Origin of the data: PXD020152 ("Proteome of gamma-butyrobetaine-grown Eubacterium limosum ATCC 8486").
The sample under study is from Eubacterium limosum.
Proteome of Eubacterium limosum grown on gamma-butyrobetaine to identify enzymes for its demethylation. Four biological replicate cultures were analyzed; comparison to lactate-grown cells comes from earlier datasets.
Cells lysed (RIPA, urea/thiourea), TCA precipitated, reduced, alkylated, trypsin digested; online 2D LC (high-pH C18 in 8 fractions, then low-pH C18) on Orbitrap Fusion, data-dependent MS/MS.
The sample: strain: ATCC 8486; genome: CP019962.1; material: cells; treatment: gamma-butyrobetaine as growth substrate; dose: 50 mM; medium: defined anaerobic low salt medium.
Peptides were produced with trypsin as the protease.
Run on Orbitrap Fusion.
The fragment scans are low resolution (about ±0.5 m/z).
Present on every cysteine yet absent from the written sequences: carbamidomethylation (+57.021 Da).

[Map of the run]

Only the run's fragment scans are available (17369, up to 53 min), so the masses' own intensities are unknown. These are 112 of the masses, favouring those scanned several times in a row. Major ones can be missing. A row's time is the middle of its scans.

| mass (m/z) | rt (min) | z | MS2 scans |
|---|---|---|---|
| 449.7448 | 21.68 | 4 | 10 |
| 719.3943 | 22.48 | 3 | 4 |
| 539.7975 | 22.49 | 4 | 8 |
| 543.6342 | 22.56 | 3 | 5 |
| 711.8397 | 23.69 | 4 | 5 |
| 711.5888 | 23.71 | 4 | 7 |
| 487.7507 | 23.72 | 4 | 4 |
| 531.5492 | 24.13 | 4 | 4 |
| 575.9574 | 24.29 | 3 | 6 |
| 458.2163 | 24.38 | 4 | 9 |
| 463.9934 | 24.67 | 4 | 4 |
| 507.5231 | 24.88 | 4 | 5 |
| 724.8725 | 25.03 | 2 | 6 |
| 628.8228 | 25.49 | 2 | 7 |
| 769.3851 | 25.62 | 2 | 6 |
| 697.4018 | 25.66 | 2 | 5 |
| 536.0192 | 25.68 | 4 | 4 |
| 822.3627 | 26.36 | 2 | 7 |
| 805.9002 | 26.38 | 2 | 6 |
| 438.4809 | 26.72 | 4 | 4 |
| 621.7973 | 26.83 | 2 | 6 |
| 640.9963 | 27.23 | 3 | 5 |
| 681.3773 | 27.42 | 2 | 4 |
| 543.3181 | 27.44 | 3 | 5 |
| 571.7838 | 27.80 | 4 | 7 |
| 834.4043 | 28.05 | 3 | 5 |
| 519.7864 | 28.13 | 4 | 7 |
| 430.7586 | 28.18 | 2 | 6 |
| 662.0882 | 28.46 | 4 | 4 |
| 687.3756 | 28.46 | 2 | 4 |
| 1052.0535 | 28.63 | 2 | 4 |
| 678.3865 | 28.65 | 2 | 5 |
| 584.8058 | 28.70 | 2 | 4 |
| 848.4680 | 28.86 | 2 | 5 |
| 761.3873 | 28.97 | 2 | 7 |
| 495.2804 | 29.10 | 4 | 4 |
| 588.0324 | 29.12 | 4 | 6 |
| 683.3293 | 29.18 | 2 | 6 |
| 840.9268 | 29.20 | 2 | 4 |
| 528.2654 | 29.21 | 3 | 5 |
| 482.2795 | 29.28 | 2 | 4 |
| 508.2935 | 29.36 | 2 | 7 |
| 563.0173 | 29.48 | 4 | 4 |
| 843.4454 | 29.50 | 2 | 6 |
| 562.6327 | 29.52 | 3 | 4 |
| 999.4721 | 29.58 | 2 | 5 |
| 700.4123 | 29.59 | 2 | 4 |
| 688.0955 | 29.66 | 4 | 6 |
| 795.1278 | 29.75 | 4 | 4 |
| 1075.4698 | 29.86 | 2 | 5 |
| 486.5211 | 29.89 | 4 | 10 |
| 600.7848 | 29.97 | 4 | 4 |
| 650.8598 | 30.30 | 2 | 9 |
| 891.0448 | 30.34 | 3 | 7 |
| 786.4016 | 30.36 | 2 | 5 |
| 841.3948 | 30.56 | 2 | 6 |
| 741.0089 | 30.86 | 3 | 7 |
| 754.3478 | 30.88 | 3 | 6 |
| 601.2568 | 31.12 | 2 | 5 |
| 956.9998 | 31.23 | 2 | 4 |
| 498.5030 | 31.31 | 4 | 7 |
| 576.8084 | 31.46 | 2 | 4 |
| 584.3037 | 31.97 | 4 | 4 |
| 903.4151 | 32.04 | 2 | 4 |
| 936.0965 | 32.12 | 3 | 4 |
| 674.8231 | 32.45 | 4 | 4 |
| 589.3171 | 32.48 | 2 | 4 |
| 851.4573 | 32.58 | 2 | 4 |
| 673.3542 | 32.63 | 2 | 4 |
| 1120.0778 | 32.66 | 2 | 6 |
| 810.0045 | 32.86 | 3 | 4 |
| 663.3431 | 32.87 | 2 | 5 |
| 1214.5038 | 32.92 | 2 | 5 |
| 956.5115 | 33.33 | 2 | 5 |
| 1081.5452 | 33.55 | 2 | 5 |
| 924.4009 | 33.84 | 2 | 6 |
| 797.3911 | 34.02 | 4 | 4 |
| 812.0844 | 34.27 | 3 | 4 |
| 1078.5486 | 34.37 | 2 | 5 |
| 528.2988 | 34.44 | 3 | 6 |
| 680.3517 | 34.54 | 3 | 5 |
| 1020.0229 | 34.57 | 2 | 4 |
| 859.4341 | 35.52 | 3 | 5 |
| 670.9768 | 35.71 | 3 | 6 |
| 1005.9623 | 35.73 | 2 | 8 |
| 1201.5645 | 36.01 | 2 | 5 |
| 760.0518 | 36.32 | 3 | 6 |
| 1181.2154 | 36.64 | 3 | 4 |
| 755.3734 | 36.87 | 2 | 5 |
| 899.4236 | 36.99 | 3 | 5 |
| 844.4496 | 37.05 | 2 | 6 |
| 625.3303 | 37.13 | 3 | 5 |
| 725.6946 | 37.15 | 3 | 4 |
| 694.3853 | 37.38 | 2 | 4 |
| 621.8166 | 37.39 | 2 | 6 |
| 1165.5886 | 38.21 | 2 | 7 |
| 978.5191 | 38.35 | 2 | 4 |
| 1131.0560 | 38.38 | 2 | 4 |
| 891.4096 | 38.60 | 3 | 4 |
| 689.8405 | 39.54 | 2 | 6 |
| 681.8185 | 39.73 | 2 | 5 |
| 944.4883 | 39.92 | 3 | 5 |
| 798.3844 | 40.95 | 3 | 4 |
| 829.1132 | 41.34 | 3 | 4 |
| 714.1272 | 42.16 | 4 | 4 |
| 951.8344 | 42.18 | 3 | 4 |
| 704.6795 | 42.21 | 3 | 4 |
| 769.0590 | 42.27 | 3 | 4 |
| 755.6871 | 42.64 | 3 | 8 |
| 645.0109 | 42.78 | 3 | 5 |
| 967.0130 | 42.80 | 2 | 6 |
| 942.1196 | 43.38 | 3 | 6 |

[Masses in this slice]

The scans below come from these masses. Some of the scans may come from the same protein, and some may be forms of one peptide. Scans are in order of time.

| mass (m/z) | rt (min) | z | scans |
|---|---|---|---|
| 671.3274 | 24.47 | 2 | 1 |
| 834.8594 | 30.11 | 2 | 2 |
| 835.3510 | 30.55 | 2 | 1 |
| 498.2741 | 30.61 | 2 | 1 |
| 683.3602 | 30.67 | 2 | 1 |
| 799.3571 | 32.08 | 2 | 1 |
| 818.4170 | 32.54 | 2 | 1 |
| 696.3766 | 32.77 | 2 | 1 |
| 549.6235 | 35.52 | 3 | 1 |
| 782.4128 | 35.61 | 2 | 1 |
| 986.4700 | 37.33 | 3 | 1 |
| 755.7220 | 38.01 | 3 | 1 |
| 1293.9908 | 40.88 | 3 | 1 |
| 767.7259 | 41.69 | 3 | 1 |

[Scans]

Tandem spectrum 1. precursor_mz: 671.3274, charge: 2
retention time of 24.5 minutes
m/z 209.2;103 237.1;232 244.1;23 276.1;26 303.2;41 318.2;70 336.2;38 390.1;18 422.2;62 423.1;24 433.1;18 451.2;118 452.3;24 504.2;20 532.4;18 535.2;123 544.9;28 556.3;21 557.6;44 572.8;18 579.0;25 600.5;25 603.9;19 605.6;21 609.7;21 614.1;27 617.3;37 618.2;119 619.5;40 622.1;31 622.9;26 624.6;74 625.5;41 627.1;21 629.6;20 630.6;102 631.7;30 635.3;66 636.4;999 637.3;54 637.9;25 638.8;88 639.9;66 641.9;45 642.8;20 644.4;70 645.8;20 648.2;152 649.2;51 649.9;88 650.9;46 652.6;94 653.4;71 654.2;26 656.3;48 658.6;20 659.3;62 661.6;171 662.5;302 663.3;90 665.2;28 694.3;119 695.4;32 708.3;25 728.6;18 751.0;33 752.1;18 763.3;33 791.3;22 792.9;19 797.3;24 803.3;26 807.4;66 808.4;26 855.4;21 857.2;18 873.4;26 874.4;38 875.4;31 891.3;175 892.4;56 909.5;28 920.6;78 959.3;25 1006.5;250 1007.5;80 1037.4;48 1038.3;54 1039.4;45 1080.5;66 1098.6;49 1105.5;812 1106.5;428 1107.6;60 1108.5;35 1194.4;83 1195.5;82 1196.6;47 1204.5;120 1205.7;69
ID: HVVDQDILCDK 99%
Matched peaks:
a2: 209.2
b2: 237.1
y2-18: 244.1
b3-18: 318.2
b3: 336.2
y3: 422.2
b4-18: 433.1
b4: 451.2
b4 isotope: 452.3
y4: 535.2
y5: 648.2
y5 isotope: 649.2
precursor-18^2+: 662.5
b6: 694.3
b6 isotope: 695.4
y6: 763.3
b7: 807.4
b7 isotope: 808.4
y7-18: 873.4
y7-17: 874.4
y7: 891.3
y8: 1006.5
y8 isotope: 1007.5
b9: 1080.5
y9: 1105.5
y9 isotope: 1106.5
y10: 1204.5
y10 isotope: 1205.7

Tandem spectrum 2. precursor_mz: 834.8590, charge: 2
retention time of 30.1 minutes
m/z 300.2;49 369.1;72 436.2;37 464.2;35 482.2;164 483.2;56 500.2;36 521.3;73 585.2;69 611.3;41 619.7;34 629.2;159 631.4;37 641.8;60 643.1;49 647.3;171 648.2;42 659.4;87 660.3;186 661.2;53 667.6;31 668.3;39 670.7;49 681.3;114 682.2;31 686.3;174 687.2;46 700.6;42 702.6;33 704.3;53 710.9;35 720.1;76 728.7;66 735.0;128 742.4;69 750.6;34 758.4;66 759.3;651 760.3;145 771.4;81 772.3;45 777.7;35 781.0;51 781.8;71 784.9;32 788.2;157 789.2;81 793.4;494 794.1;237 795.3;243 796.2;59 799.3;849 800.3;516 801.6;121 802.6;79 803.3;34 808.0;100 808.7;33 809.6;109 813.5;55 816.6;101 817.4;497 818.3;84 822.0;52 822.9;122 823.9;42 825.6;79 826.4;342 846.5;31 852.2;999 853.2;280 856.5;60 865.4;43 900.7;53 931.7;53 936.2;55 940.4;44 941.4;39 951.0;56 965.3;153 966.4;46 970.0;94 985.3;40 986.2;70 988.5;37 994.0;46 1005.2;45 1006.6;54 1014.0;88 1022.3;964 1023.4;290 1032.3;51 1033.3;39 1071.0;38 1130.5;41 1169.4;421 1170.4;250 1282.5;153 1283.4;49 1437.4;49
ID: EAGELFGLGNCCEGR 99%
Matched peaks:
b4-18: 369.1
b5-18: 482.2
b5: 500.2
y4: 521.3
b6-18: 629.2
b6: 647.3
b6 isotope: 648.2
y5: 681.3
y5 isotope: 682.2
b7-18: 686.3
b7-18 isotope: 687.2
b7: 704.3
y13^2+: 735.0
y6: 795.3
y6 isotope: 796.2
b8-18: 799.3
b8-18 isotope: 800.3
b8: 817.4
b8 isotope: 818.3
y7: 852.2
y7 isotope: 853.2
y8: 965.3
y8 isotope: 966.4
b10: 988.5
y9: 1022.3
y9 isotope: 1023.4
b11-18: 1130.5
y10: 1169.4
y10 isotope: 1170.4
y11: 1282.5
y11 isotope: 1283.4
b13: 1437.4

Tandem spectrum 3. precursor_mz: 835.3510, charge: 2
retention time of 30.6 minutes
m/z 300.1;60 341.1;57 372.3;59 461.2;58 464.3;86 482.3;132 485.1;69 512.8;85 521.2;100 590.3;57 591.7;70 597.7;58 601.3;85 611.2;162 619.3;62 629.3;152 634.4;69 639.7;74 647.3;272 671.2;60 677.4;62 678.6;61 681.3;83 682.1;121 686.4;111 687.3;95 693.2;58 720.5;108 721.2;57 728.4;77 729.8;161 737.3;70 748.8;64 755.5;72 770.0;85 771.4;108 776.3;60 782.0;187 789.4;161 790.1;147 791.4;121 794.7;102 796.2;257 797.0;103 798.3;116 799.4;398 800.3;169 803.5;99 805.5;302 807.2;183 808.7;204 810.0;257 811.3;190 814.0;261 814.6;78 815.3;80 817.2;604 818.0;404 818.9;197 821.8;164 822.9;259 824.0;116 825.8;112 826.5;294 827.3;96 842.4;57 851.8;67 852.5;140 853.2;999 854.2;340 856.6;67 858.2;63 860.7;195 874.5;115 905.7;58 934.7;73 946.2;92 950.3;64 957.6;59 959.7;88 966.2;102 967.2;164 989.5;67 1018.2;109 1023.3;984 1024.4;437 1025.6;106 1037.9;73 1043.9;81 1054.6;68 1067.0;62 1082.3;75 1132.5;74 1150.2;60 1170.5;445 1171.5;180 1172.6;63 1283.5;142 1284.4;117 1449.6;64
Compared with scan 2, the neutral mass is about 0.98 Da heavier. Shared peaks include that scan's b6, b8, y4 and y5.
ID: EAGELFGLGN[+0.9840]CCEGR 99%
Matched peaks:
y4: 521.2
a6: 619.3
b6-18: 629.3
b6: 647.3
y5: 681.3
a8: 789.4
y6: 796.2
y6 isotope: 797.0
b8-18: 799.4
b8-18 isotope: 800.3
b8: 817.2
b8 isotope: 818.0
precursor-18^2+: 826.5
y7: 853.2
y7 isotope: 854.2
b9: 874.5
b10: 989.5
y9: 1023.3
y9 isotope: 1024.4
b11-17: 1132.5
y10: 1170.5
y10 isotope: 1171.5
y11: 1283.5
y11 isotope: 1284.4

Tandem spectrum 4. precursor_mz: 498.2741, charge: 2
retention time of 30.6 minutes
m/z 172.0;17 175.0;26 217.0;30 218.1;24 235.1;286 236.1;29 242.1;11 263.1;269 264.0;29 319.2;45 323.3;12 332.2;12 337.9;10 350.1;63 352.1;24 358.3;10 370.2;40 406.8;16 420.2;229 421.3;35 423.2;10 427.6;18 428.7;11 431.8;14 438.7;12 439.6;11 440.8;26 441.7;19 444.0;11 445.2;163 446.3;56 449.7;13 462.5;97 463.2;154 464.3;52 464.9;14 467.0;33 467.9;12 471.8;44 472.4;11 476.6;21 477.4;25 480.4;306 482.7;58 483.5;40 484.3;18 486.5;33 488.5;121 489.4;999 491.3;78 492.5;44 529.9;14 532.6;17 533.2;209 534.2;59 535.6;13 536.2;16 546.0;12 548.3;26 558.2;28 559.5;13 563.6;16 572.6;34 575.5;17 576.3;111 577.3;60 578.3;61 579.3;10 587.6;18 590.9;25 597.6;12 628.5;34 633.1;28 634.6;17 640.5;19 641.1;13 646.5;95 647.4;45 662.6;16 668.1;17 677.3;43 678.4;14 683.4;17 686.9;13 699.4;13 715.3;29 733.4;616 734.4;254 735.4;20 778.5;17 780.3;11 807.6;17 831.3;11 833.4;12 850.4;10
ID: DFSLLTTAK 99%
Matched peaks:
y2: 218.1
a2: 235.1
b2: 263.1
y3: 319.2
b3: 350.1
y4: 420.2
y4 isotope: 421.3
y8^2+: 440.8
b4-18: 445.2
b4-18 isotope: 446.3
b4: 463.2
b4 isotope: 464.3
precursor-18^2+: 489.4
y5: 533.2
y5 isotope: 534.2
a5: 548.3
b5-18: 558.2
b5: 576.3
y6-18: 628.5
y6: 646.5
y6 isotope: 647.4
b6: 677.3
b6 isotope: 678.4
y7: 733.4
y7 isotope: 734.4

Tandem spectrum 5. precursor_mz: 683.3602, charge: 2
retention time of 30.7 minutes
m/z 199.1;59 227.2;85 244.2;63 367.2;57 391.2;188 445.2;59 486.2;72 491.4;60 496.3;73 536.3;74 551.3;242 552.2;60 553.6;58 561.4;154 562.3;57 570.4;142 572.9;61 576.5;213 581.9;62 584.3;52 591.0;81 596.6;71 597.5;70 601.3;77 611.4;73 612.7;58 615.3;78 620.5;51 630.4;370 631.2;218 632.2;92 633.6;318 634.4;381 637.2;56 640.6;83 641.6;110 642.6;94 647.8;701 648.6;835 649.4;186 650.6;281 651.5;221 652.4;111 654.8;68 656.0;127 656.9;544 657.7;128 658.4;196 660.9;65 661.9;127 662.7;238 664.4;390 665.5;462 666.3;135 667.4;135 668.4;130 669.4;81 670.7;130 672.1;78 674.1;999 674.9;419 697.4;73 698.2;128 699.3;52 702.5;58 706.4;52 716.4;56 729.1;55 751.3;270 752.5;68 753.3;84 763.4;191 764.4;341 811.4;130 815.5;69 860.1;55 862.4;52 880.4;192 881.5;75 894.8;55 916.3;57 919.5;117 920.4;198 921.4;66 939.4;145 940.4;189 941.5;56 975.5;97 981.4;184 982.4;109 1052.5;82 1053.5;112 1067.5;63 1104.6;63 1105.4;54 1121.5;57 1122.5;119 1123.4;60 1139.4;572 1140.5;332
ID: LISATESLCFPK 99%
Matched peaks:
a2: 199.1
b2: 227.2
y2: 244.2
b4-18: 367.2
y3: 391.2
b5: 486.2
y4: 551.3
y4 isotope: 552.2
y10^2+: 570.4
b6: 615.3
y5: 664.4
precursor-18^2+: 674.1
b7: 702.5
y6: 751.3
y6 isotope: 752.5
b8: 815.5
y7-18: 862.4
y7: 880.4
y7 isotope: 881.5
b9: 975.5
y8: 981.4
y8 isotope: 982.4
y9: 1052.5
b10-18: 1104.6
b10-18 isotope: 1105.4
y10-18: 1121.5
b10: 1122.5
b10 isotope: 1123.4
y10: 1139.4
y10 isotope: 1140.5

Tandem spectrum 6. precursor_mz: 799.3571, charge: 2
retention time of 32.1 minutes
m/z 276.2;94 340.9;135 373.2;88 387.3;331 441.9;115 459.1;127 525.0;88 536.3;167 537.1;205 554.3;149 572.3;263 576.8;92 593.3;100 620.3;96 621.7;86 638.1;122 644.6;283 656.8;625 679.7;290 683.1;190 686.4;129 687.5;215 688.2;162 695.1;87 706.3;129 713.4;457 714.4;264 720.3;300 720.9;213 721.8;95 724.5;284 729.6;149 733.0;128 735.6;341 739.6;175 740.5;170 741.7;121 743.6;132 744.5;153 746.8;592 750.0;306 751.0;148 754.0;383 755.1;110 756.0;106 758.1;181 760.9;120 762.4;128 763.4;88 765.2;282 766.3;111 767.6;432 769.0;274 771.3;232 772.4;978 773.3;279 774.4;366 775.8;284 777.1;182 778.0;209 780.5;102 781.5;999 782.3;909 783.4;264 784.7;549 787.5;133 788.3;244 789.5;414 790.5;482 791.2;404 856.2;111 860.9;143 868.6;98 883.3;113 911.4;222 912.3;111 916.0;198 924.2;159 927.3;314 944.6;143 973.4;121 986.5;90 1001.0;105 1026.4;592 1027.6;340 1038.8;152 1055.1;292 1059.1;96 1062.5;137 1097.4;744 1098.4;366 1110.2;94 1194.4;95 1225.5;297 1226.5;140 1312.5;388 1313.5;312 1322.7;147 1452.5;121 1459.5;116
ID: DGISQADIDFMEEK 99%
Matched peaks:
y2: 276.2
b4: 373.2
y4: 536.3
b6-18: 554.3
b6: 572.3
y11^2+: 656.8
y5: 683.1
y12^2+: 713.4
precursor-18^2+: 790.5
y7: 911.4
y7 isotope: 912.3
y8: 1026.4
y8 isotope: 1027.6
b10: 1062.5
y9: 1097.4
y9 isotope: 1098.4
y10: 1225.5
y10 isotope: 1226.5
y11: 1312.5
y11 isotope: 1313.5
b12: 1322.7

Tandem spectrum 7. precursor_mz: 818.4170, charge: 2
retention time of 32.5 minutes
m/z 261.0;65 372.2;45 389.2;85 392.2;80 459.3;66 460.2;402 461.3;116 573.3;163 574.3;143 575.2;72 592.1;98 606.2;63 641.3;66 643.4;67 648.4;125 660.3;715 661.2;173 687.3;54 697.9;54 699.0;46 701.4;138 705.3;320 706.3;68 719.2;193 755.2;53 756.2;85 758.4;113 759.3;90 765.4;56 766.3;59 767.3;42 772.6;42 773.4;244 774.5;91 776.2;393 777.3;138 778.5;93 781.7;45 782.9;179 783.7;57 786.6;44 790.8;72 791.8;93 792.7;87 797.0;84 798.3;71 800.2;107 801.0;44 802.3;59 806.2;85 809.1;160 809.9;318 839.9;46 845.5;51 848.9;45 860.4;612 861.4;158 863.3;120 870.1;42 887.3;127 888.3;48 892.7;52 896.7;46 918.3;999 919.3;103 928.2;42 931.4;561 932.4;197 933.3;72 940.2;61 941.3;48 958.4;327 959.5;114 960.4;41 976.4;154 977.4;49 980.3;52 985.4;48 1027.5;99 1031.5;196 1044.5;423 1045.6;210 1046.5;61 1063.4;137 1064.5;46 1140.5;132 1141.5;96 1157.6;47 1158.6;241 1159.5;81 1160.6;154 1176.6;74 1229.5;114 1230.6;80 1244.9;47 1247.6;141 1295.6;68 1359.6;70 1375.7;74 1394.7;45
ID: M[+15.9949]EDSLLASISIAQNK 99%
Matched peaks:
y2: 261.0
y3-17: 372.2
y3: 389.2
b3: 392.2
y4: 460.2
y4 isotope: 461.3
y5: 573.3
b5: 592.1
y6-17: 643.4
y6: 660.3
y6 isotope: 661.2
b6-18: 687.3
b6: 705.3
b6 isotope: 706.3
b7-18: 758.4
y7: 773.4
y7 isotope: 774.5
b7: 776.2
b7 isotope: 777.3
y8: 860.4
y8 isotope: 861.4
b8: 863.3
y9: 931.4
y9 isotope: 932.4
b9-18: 958.4
b9-18 isotope: 959.5
b9: 976.4
b9 isotope: 977.4
y10-17: 1027.5
y10: 1044.5
y10 isotope: 1045.6
b10: 1063.4
b10 isotope: 1064.5
y11: 1157.6
b11-18: 1158.6
b11-18 isotope: 1159.5
b11: 1176.6
b12-18: 1229.5
b12-18 isotope: 1230.6
b12: 1247.6
y13: 1359.6
b13: 1375.7

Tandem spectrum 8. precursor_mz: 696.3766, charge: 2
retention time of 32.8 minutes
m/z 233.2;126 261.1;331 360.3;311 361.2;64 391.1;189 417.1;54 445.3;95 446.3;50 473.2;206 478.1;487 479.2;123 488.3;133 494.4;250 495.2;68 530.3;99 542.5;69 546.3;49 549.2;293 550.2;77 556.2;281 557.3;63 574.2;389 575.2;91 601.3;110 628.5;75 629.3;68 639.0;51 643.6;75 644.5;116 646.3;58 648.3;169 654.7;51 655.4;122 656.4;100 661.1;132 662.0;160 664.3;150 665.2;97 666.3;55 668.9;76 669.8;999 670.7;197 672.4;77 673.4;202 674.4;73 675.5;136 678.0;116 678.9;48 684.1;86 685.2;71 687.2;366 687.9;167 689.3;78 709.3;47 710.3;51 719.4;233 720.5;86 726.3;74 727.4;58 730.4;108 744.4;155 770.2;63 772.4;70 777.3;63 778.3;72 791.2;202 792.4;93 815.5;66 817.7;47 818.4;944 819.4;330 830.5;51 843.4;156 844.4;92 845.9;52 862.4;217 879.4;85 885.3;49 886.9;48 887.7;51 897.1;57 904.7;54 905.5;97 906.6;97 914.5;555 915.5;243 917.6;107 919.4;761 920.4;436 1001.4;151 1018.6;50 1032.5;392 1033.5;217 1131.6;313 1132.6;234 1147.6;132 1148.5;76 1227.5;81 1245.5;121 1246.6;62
ID: IFVLGAELASDEK 99%
Matched peaks:
a2: 233.2
b2: 261.1
b3: 360.3
b3 isotope: 361.2
y3: 391.1
a4: 445.3
b4: 473.2
y4: 478.1
y4 isotope: 479.2
b5: 530.3
y5: 549.2
y5 isotope: 550.2
b6: 601.3
precursor-18^2+: 687.2
b7: 730.4
y7: 791.2
y7 isotope: 792.4
a8: 815.5
b8: 843.4
y8: 862.4
b9: 914.5
b9 isotope: 915.5
y9: 919.4
y9 isotope: 920.4
b10: 1001.4
y10: 1032.5
y10 isotope: 1033.5
y11: 1131.6
y11 isotope: 1132.6
b12-18: 1227.5
b12: 1245.5
b12 isotope: 1246.6

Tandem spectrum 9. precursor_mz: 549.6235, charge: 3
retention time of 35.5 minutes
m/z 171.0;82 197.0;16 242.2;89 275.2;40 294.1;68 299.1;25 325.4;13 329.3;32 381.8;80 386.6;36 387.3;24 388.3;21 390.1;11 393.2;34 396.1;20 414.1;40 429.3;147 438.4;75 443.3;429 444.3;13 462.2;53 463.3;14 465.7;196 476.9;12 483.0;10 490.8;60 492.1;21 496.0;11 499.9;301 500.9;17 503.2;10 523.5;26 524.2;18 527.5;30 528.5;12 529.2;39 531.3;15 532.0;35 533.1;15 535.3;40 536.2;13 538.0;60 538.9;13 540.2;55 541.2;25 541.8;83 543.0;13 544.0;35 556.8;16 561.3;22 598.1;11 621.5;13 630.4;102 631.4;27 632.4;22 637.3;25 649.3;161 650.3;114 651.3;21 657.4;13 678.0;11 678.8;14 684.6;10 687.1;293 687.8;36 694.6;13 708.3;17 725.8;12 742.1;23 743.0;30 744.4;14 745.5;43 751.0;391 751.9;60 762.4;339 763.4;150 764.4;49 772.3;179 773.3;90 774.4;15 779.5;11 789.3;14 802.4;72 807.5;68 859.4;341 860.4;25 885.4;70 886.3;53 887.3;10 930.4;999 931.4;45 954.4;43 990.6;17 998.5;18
ID: HEVYQDILNFIQK 99%
Matched peaks:
y2: 275.2
y6^2+: 381.8
b6^2+: 386.6
y7^2+: 438.4
b7^2+: 443.3
b8^2+: 499.9
b4: 529.2
y4: 535.3
y4 isotope: 536.2
b10^2+: 630.4
y5: 649.3
b11^2+: 687.1
b12^2+: 751.0
y6: 762.4
y6 isotope: 763.4
b6: 772.3
b6 isotope: 773.3
b7: 885.4

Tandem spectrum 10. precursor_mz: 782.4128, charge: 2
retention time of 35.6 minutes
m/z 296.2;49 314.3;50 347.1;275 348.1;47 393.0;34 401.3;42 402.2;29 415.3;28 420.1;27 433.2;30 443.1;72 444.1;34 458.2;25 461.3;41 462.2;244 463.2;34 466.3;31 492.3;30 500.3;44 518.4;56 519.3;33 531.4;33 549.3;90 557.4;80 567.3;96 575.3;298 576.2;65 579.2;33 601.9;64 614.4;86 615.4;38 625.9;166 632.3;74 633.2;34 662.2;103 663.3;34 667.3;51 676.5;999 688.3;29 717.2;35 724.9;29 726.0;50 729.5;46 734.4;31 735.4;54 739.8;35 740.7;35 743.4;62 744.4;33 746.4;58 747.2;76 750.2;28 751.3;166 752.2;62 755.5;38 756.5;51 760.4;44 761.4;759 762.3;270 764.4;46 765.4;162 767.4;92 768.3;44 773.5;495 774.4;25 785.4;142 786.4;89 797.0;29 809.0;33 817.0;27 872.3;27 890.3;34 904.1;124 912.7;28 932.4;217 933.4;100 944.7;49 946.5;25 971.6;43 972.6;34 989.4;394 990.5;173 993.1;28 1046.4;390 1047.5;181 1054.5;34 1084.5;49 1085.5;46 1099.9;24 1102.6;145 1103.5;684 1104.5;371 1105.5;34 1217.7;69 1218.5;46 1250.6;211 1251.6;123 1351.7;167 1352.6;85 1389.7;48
ID: IVTFGGGFPIIDGDR 99%
Matched peaks:
b3-18: 296.2
b3: 314.3
y3: 347.1
a4: 433.2
b4: 461.3
y4: 462.2
y4 isotope: 463.2
b5-18: 500.3
b5: 518.4
b6-18: 557.4
y5 or b6: 575.3
y12^2+: 625.9
b7: 632.3
b7 isotope: 633.2
y13^2+: 676.5
y6: 688.3
b8-18: 761.4
b8-18 isotope: 762.3
y7-18: 767.4
precursor-18^2+: 773.5
y7: 785.4
y7 isotope: 786.4
y8: 932.4
y8 isotope: 933.4
y9: 989.4
y9 isotope: 990.5
y10: 1046.4
y10 isotope: 1047.5
b11-18: 1084.5
b11: 1102.6
y11: 1103.5
y11 isotope: 1104.5
b12: 1217.7
b12 isotope: 1218.5
y12: 1250.6
y12 isotope: 1251.6
y13: 1351.7
y13 isotope: 1352.6
b14: 1389.7

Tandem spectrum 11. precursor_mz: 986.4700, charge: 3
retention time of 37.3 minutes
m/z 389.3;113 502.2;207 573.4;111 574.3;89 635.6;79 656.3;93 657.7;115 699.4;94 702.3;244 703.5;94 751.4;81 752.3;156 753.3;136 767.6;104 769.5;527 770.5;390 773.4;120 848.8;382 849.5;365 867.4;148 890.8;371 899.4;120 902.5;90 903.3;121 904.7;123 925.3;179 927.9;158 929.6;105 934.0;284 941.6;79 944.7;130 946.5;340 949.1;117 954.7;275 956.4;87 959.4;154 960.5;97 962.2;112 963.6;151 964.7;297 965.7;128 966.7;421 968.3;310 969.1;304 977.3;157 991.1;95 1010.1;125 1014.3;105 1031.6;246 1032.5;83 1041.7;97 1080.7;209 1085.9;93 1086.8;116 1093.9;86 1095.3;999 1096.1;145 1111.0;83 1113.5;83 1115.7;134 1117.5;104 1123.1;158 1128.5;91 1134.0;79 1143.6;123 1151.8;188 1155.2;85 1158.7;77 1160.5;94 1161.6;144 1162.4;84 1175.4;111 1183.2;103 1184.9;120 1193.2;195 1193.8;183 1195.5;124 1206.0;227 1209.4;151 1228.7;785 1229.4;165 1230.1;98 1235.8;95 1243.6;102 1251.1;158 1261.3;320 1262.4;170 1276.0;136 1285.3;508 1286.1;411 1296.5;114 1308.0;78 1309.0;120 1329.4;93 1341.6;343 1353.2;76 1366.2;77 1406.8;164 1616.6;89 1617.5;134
ID: EVIEANLPEDETENLTEEEAEALLEK 99%
Matched peaks:
y3: 389.3
y4: 502.2
y5: 573.4
b6: 656.3
y6: 702.3
b7-18: 751.4
b7-17: 752.3
b7: 769.5
y7: 773.4
b15^2+: 848.8
b16^2+: 899.4
y8: 902.5
y9: 1031.6
y9 isotope: 1032.5
y19^2+: 1095.3
b20^2+: 1128.5
y20^2+: 1151.8
y10: 1160.5
b21^2+: 1193.2
b22^2+: 1228.7
y11: 1261.3
y11 isotope: 1262.4
b23^2+: 1285.3
b24^2+: 1341.6

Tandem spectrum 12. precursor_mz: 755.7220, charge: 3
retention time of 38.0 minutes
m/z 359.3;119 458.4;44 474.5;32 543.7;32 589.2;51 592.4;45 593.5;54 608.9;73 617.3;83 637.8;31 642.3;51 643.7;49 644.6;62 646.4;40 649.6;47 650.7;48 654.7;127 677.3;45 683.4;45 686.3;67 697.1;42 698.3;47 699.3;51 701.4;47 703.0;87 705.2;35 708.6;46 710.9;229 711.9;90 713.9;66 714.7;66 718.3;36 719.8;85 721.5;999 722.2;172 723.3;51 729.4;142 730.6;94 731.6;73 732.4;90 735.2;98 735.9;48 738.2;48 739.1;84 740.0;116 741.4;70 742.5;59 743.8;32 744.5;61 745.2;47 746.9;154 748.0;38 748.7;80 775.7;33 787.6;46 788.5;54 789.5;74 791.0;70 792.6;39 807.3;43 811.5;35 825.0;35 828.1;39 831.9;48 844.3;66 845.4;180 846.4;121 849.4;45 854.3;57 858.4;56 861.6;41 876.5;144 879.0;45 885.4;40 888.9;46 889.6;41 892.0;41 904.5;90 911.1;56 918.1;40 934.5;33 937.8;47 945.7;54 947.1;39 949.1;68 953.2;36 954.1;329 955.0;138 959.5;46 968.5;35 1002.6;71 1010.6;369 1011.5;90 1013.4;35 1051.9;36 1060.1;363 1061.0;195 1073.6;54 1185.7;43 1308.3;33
ID: no reliable match

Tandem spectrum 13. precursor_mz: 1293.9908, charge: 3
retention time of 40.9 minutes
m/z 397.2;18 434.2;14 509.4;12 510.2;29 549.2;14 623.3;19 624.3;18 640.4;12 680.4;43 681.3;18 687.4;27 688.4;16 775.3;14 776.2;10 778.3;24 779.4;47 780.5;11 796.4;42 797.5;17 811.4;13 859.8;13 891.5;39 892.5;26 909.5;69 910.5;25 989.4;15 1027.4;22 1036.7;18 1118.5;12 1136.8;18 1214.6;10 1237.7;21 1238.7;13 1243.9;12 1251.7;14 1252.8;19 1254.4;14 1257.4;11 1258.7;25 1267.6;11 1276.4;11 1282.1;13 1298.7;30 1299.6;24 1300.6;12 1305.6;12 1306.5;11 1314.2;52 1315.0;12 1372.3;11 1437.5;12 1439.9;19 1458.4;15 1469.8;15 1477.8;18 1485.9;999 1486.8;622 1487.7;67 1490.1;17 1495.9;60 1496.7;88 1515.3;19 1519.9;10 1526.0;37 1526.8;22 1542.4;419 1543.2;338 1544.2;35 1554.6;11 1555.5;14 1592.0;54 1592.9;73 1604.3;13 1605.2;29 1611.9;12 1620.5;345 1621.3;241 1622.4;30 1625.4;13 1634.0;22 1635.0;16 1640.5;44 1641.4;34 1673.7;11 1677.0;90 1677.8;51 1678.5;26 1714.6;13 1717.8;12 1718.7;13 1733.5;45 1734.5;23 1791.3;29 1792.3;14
ID: none found

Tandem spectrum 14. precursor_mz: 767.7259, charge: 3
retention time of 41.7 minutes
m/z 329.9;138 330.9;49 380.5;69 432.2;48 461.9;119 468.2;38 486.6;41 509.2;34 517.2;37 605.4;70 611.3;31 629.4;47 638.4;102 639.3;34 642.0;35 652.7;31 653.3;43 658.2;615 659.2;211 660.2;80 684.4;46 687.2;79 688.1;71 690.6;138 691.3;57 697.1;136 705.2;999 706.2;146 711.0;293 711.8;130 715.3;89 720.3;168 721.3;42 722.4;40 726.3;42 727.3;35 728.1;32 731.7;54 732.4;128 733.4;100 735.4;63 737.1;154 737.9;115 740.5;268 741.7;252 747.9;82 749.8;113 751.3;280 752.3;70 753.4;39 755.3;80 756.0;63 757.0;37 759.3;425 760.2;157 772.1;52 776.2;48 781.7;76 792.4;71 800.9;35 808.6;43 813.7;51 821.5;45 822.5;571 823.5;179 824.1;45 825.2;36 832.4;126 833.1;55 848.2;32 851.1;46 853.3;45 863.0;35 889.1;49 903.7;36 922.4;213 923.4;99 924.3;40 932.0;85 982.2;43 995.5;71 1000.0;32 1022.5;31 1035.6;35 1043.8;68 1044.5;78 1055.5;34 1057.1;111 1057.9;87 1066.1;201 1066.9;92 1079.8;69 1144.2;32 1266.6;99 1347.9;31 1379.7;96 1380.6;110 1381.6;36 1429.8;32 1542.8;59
ID: GIPQELIASLDELYTPEQER 99%
Matched peaks:
y5^2+: 329.9
y3: 432.2
y7^2+: 461.9
b6: 638.4
b6 isotope: 639.3
y5: 658.2
y5 isotope: 659.2
b13^2+: 690.6
y11^2+: 697.1
y12^2+: 740.5
b7: 751.3
b7 isotope: 752.3
y6: 759.3
y6 isotope: 760.2
b15^2+: 822.5
y14^2+: 832.4
y15^2+: 889.1
y7: 922.4
y7 isotope: 923.4
b10: 1022.5
y8: 1035.6
y18-18^2+: 1057.1
y18^2+: 1066.1
b12: 1266.6
b13: 1379.7
b14: 1542.8

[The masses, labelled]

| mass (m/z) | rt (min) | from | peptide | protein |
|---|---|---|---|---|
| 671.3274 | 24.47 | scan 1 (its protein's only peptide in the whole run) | HVVDQDILCDK | Cupin domain-containing protein (A0ABT5UKU0) (rests on one peptide) |
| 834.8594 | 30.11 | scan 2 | EAGELFGLGNCCEGR | DNA polymerase III subunit delta (A0AAC9QWA2) |
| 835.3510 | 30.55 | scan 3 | EAGELFGLGN[+0.9840]CCEGR | DNA polymerase III subunit delta (A0AAC9QWA2) |
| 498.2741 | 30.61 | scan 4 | DFSLLTTAK | Corrinoid adenosyltransferase (A0AAC9QSY6) |
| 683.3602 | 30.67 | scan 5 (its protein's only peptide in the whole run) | LISATESLCFPK | Sugar-binding domain-containing protein (A0AAC9QRF8) (rests on one peptide) |
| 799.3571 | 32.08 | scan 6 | DGISQADIDFMEEK | Corrinoid adenosyltransferase (A0AAC9QSY6) |
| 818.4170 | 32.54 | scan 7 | M[+15.9949]EDSLLASISIAQNK | DNA polymerase III subunit delta (A0AAC9QWA2) |
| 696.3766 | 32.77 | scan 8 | IFVLGAELASDEK | Corrinoid adenosyltransferase (A0AAC9QSY6) |
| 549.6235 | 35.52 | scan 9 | HEVYQDILNFIQK | Alpha/beta hydrolase (A0AAC9W340) |
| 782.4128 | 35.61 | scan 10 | IVTFGGGFPIIDGDR | DNA polymerase III subunit delta (A0AAC9QWA2) |
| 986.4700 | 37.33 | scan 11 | EVIEANLPEDETENLTEEEAEALLEK | recX |
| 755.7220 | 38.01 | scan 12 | unassigned | - |
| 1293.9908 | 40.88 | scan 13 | unassigned | - |
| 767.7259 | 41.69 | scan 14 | GIPQELIASLDELYTPEQER | recX |

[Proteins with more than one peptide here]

- Scans 2, 3, 7 and 10: 3 peptides of DNA polymerase III subunit delta (B2M23_15980, A0AAC9QWA2). These scans cover residues 46-60 and 80-109 of its 135 residues.
- Scans 4, 6 and 8: 3 peptides of Corrinoid adenosyltransferase (B2M23_06185, A0AAC9QSY6). These scans cover residues 65-77, 84-97 and 204-212 of its 335 residues.
- Scans 11 and 14: 2 peptides of Regulatory protein RecX (recX, A0AAC9W3J4). These scans cover residues 87-106 and 148-173 of its 225 residues.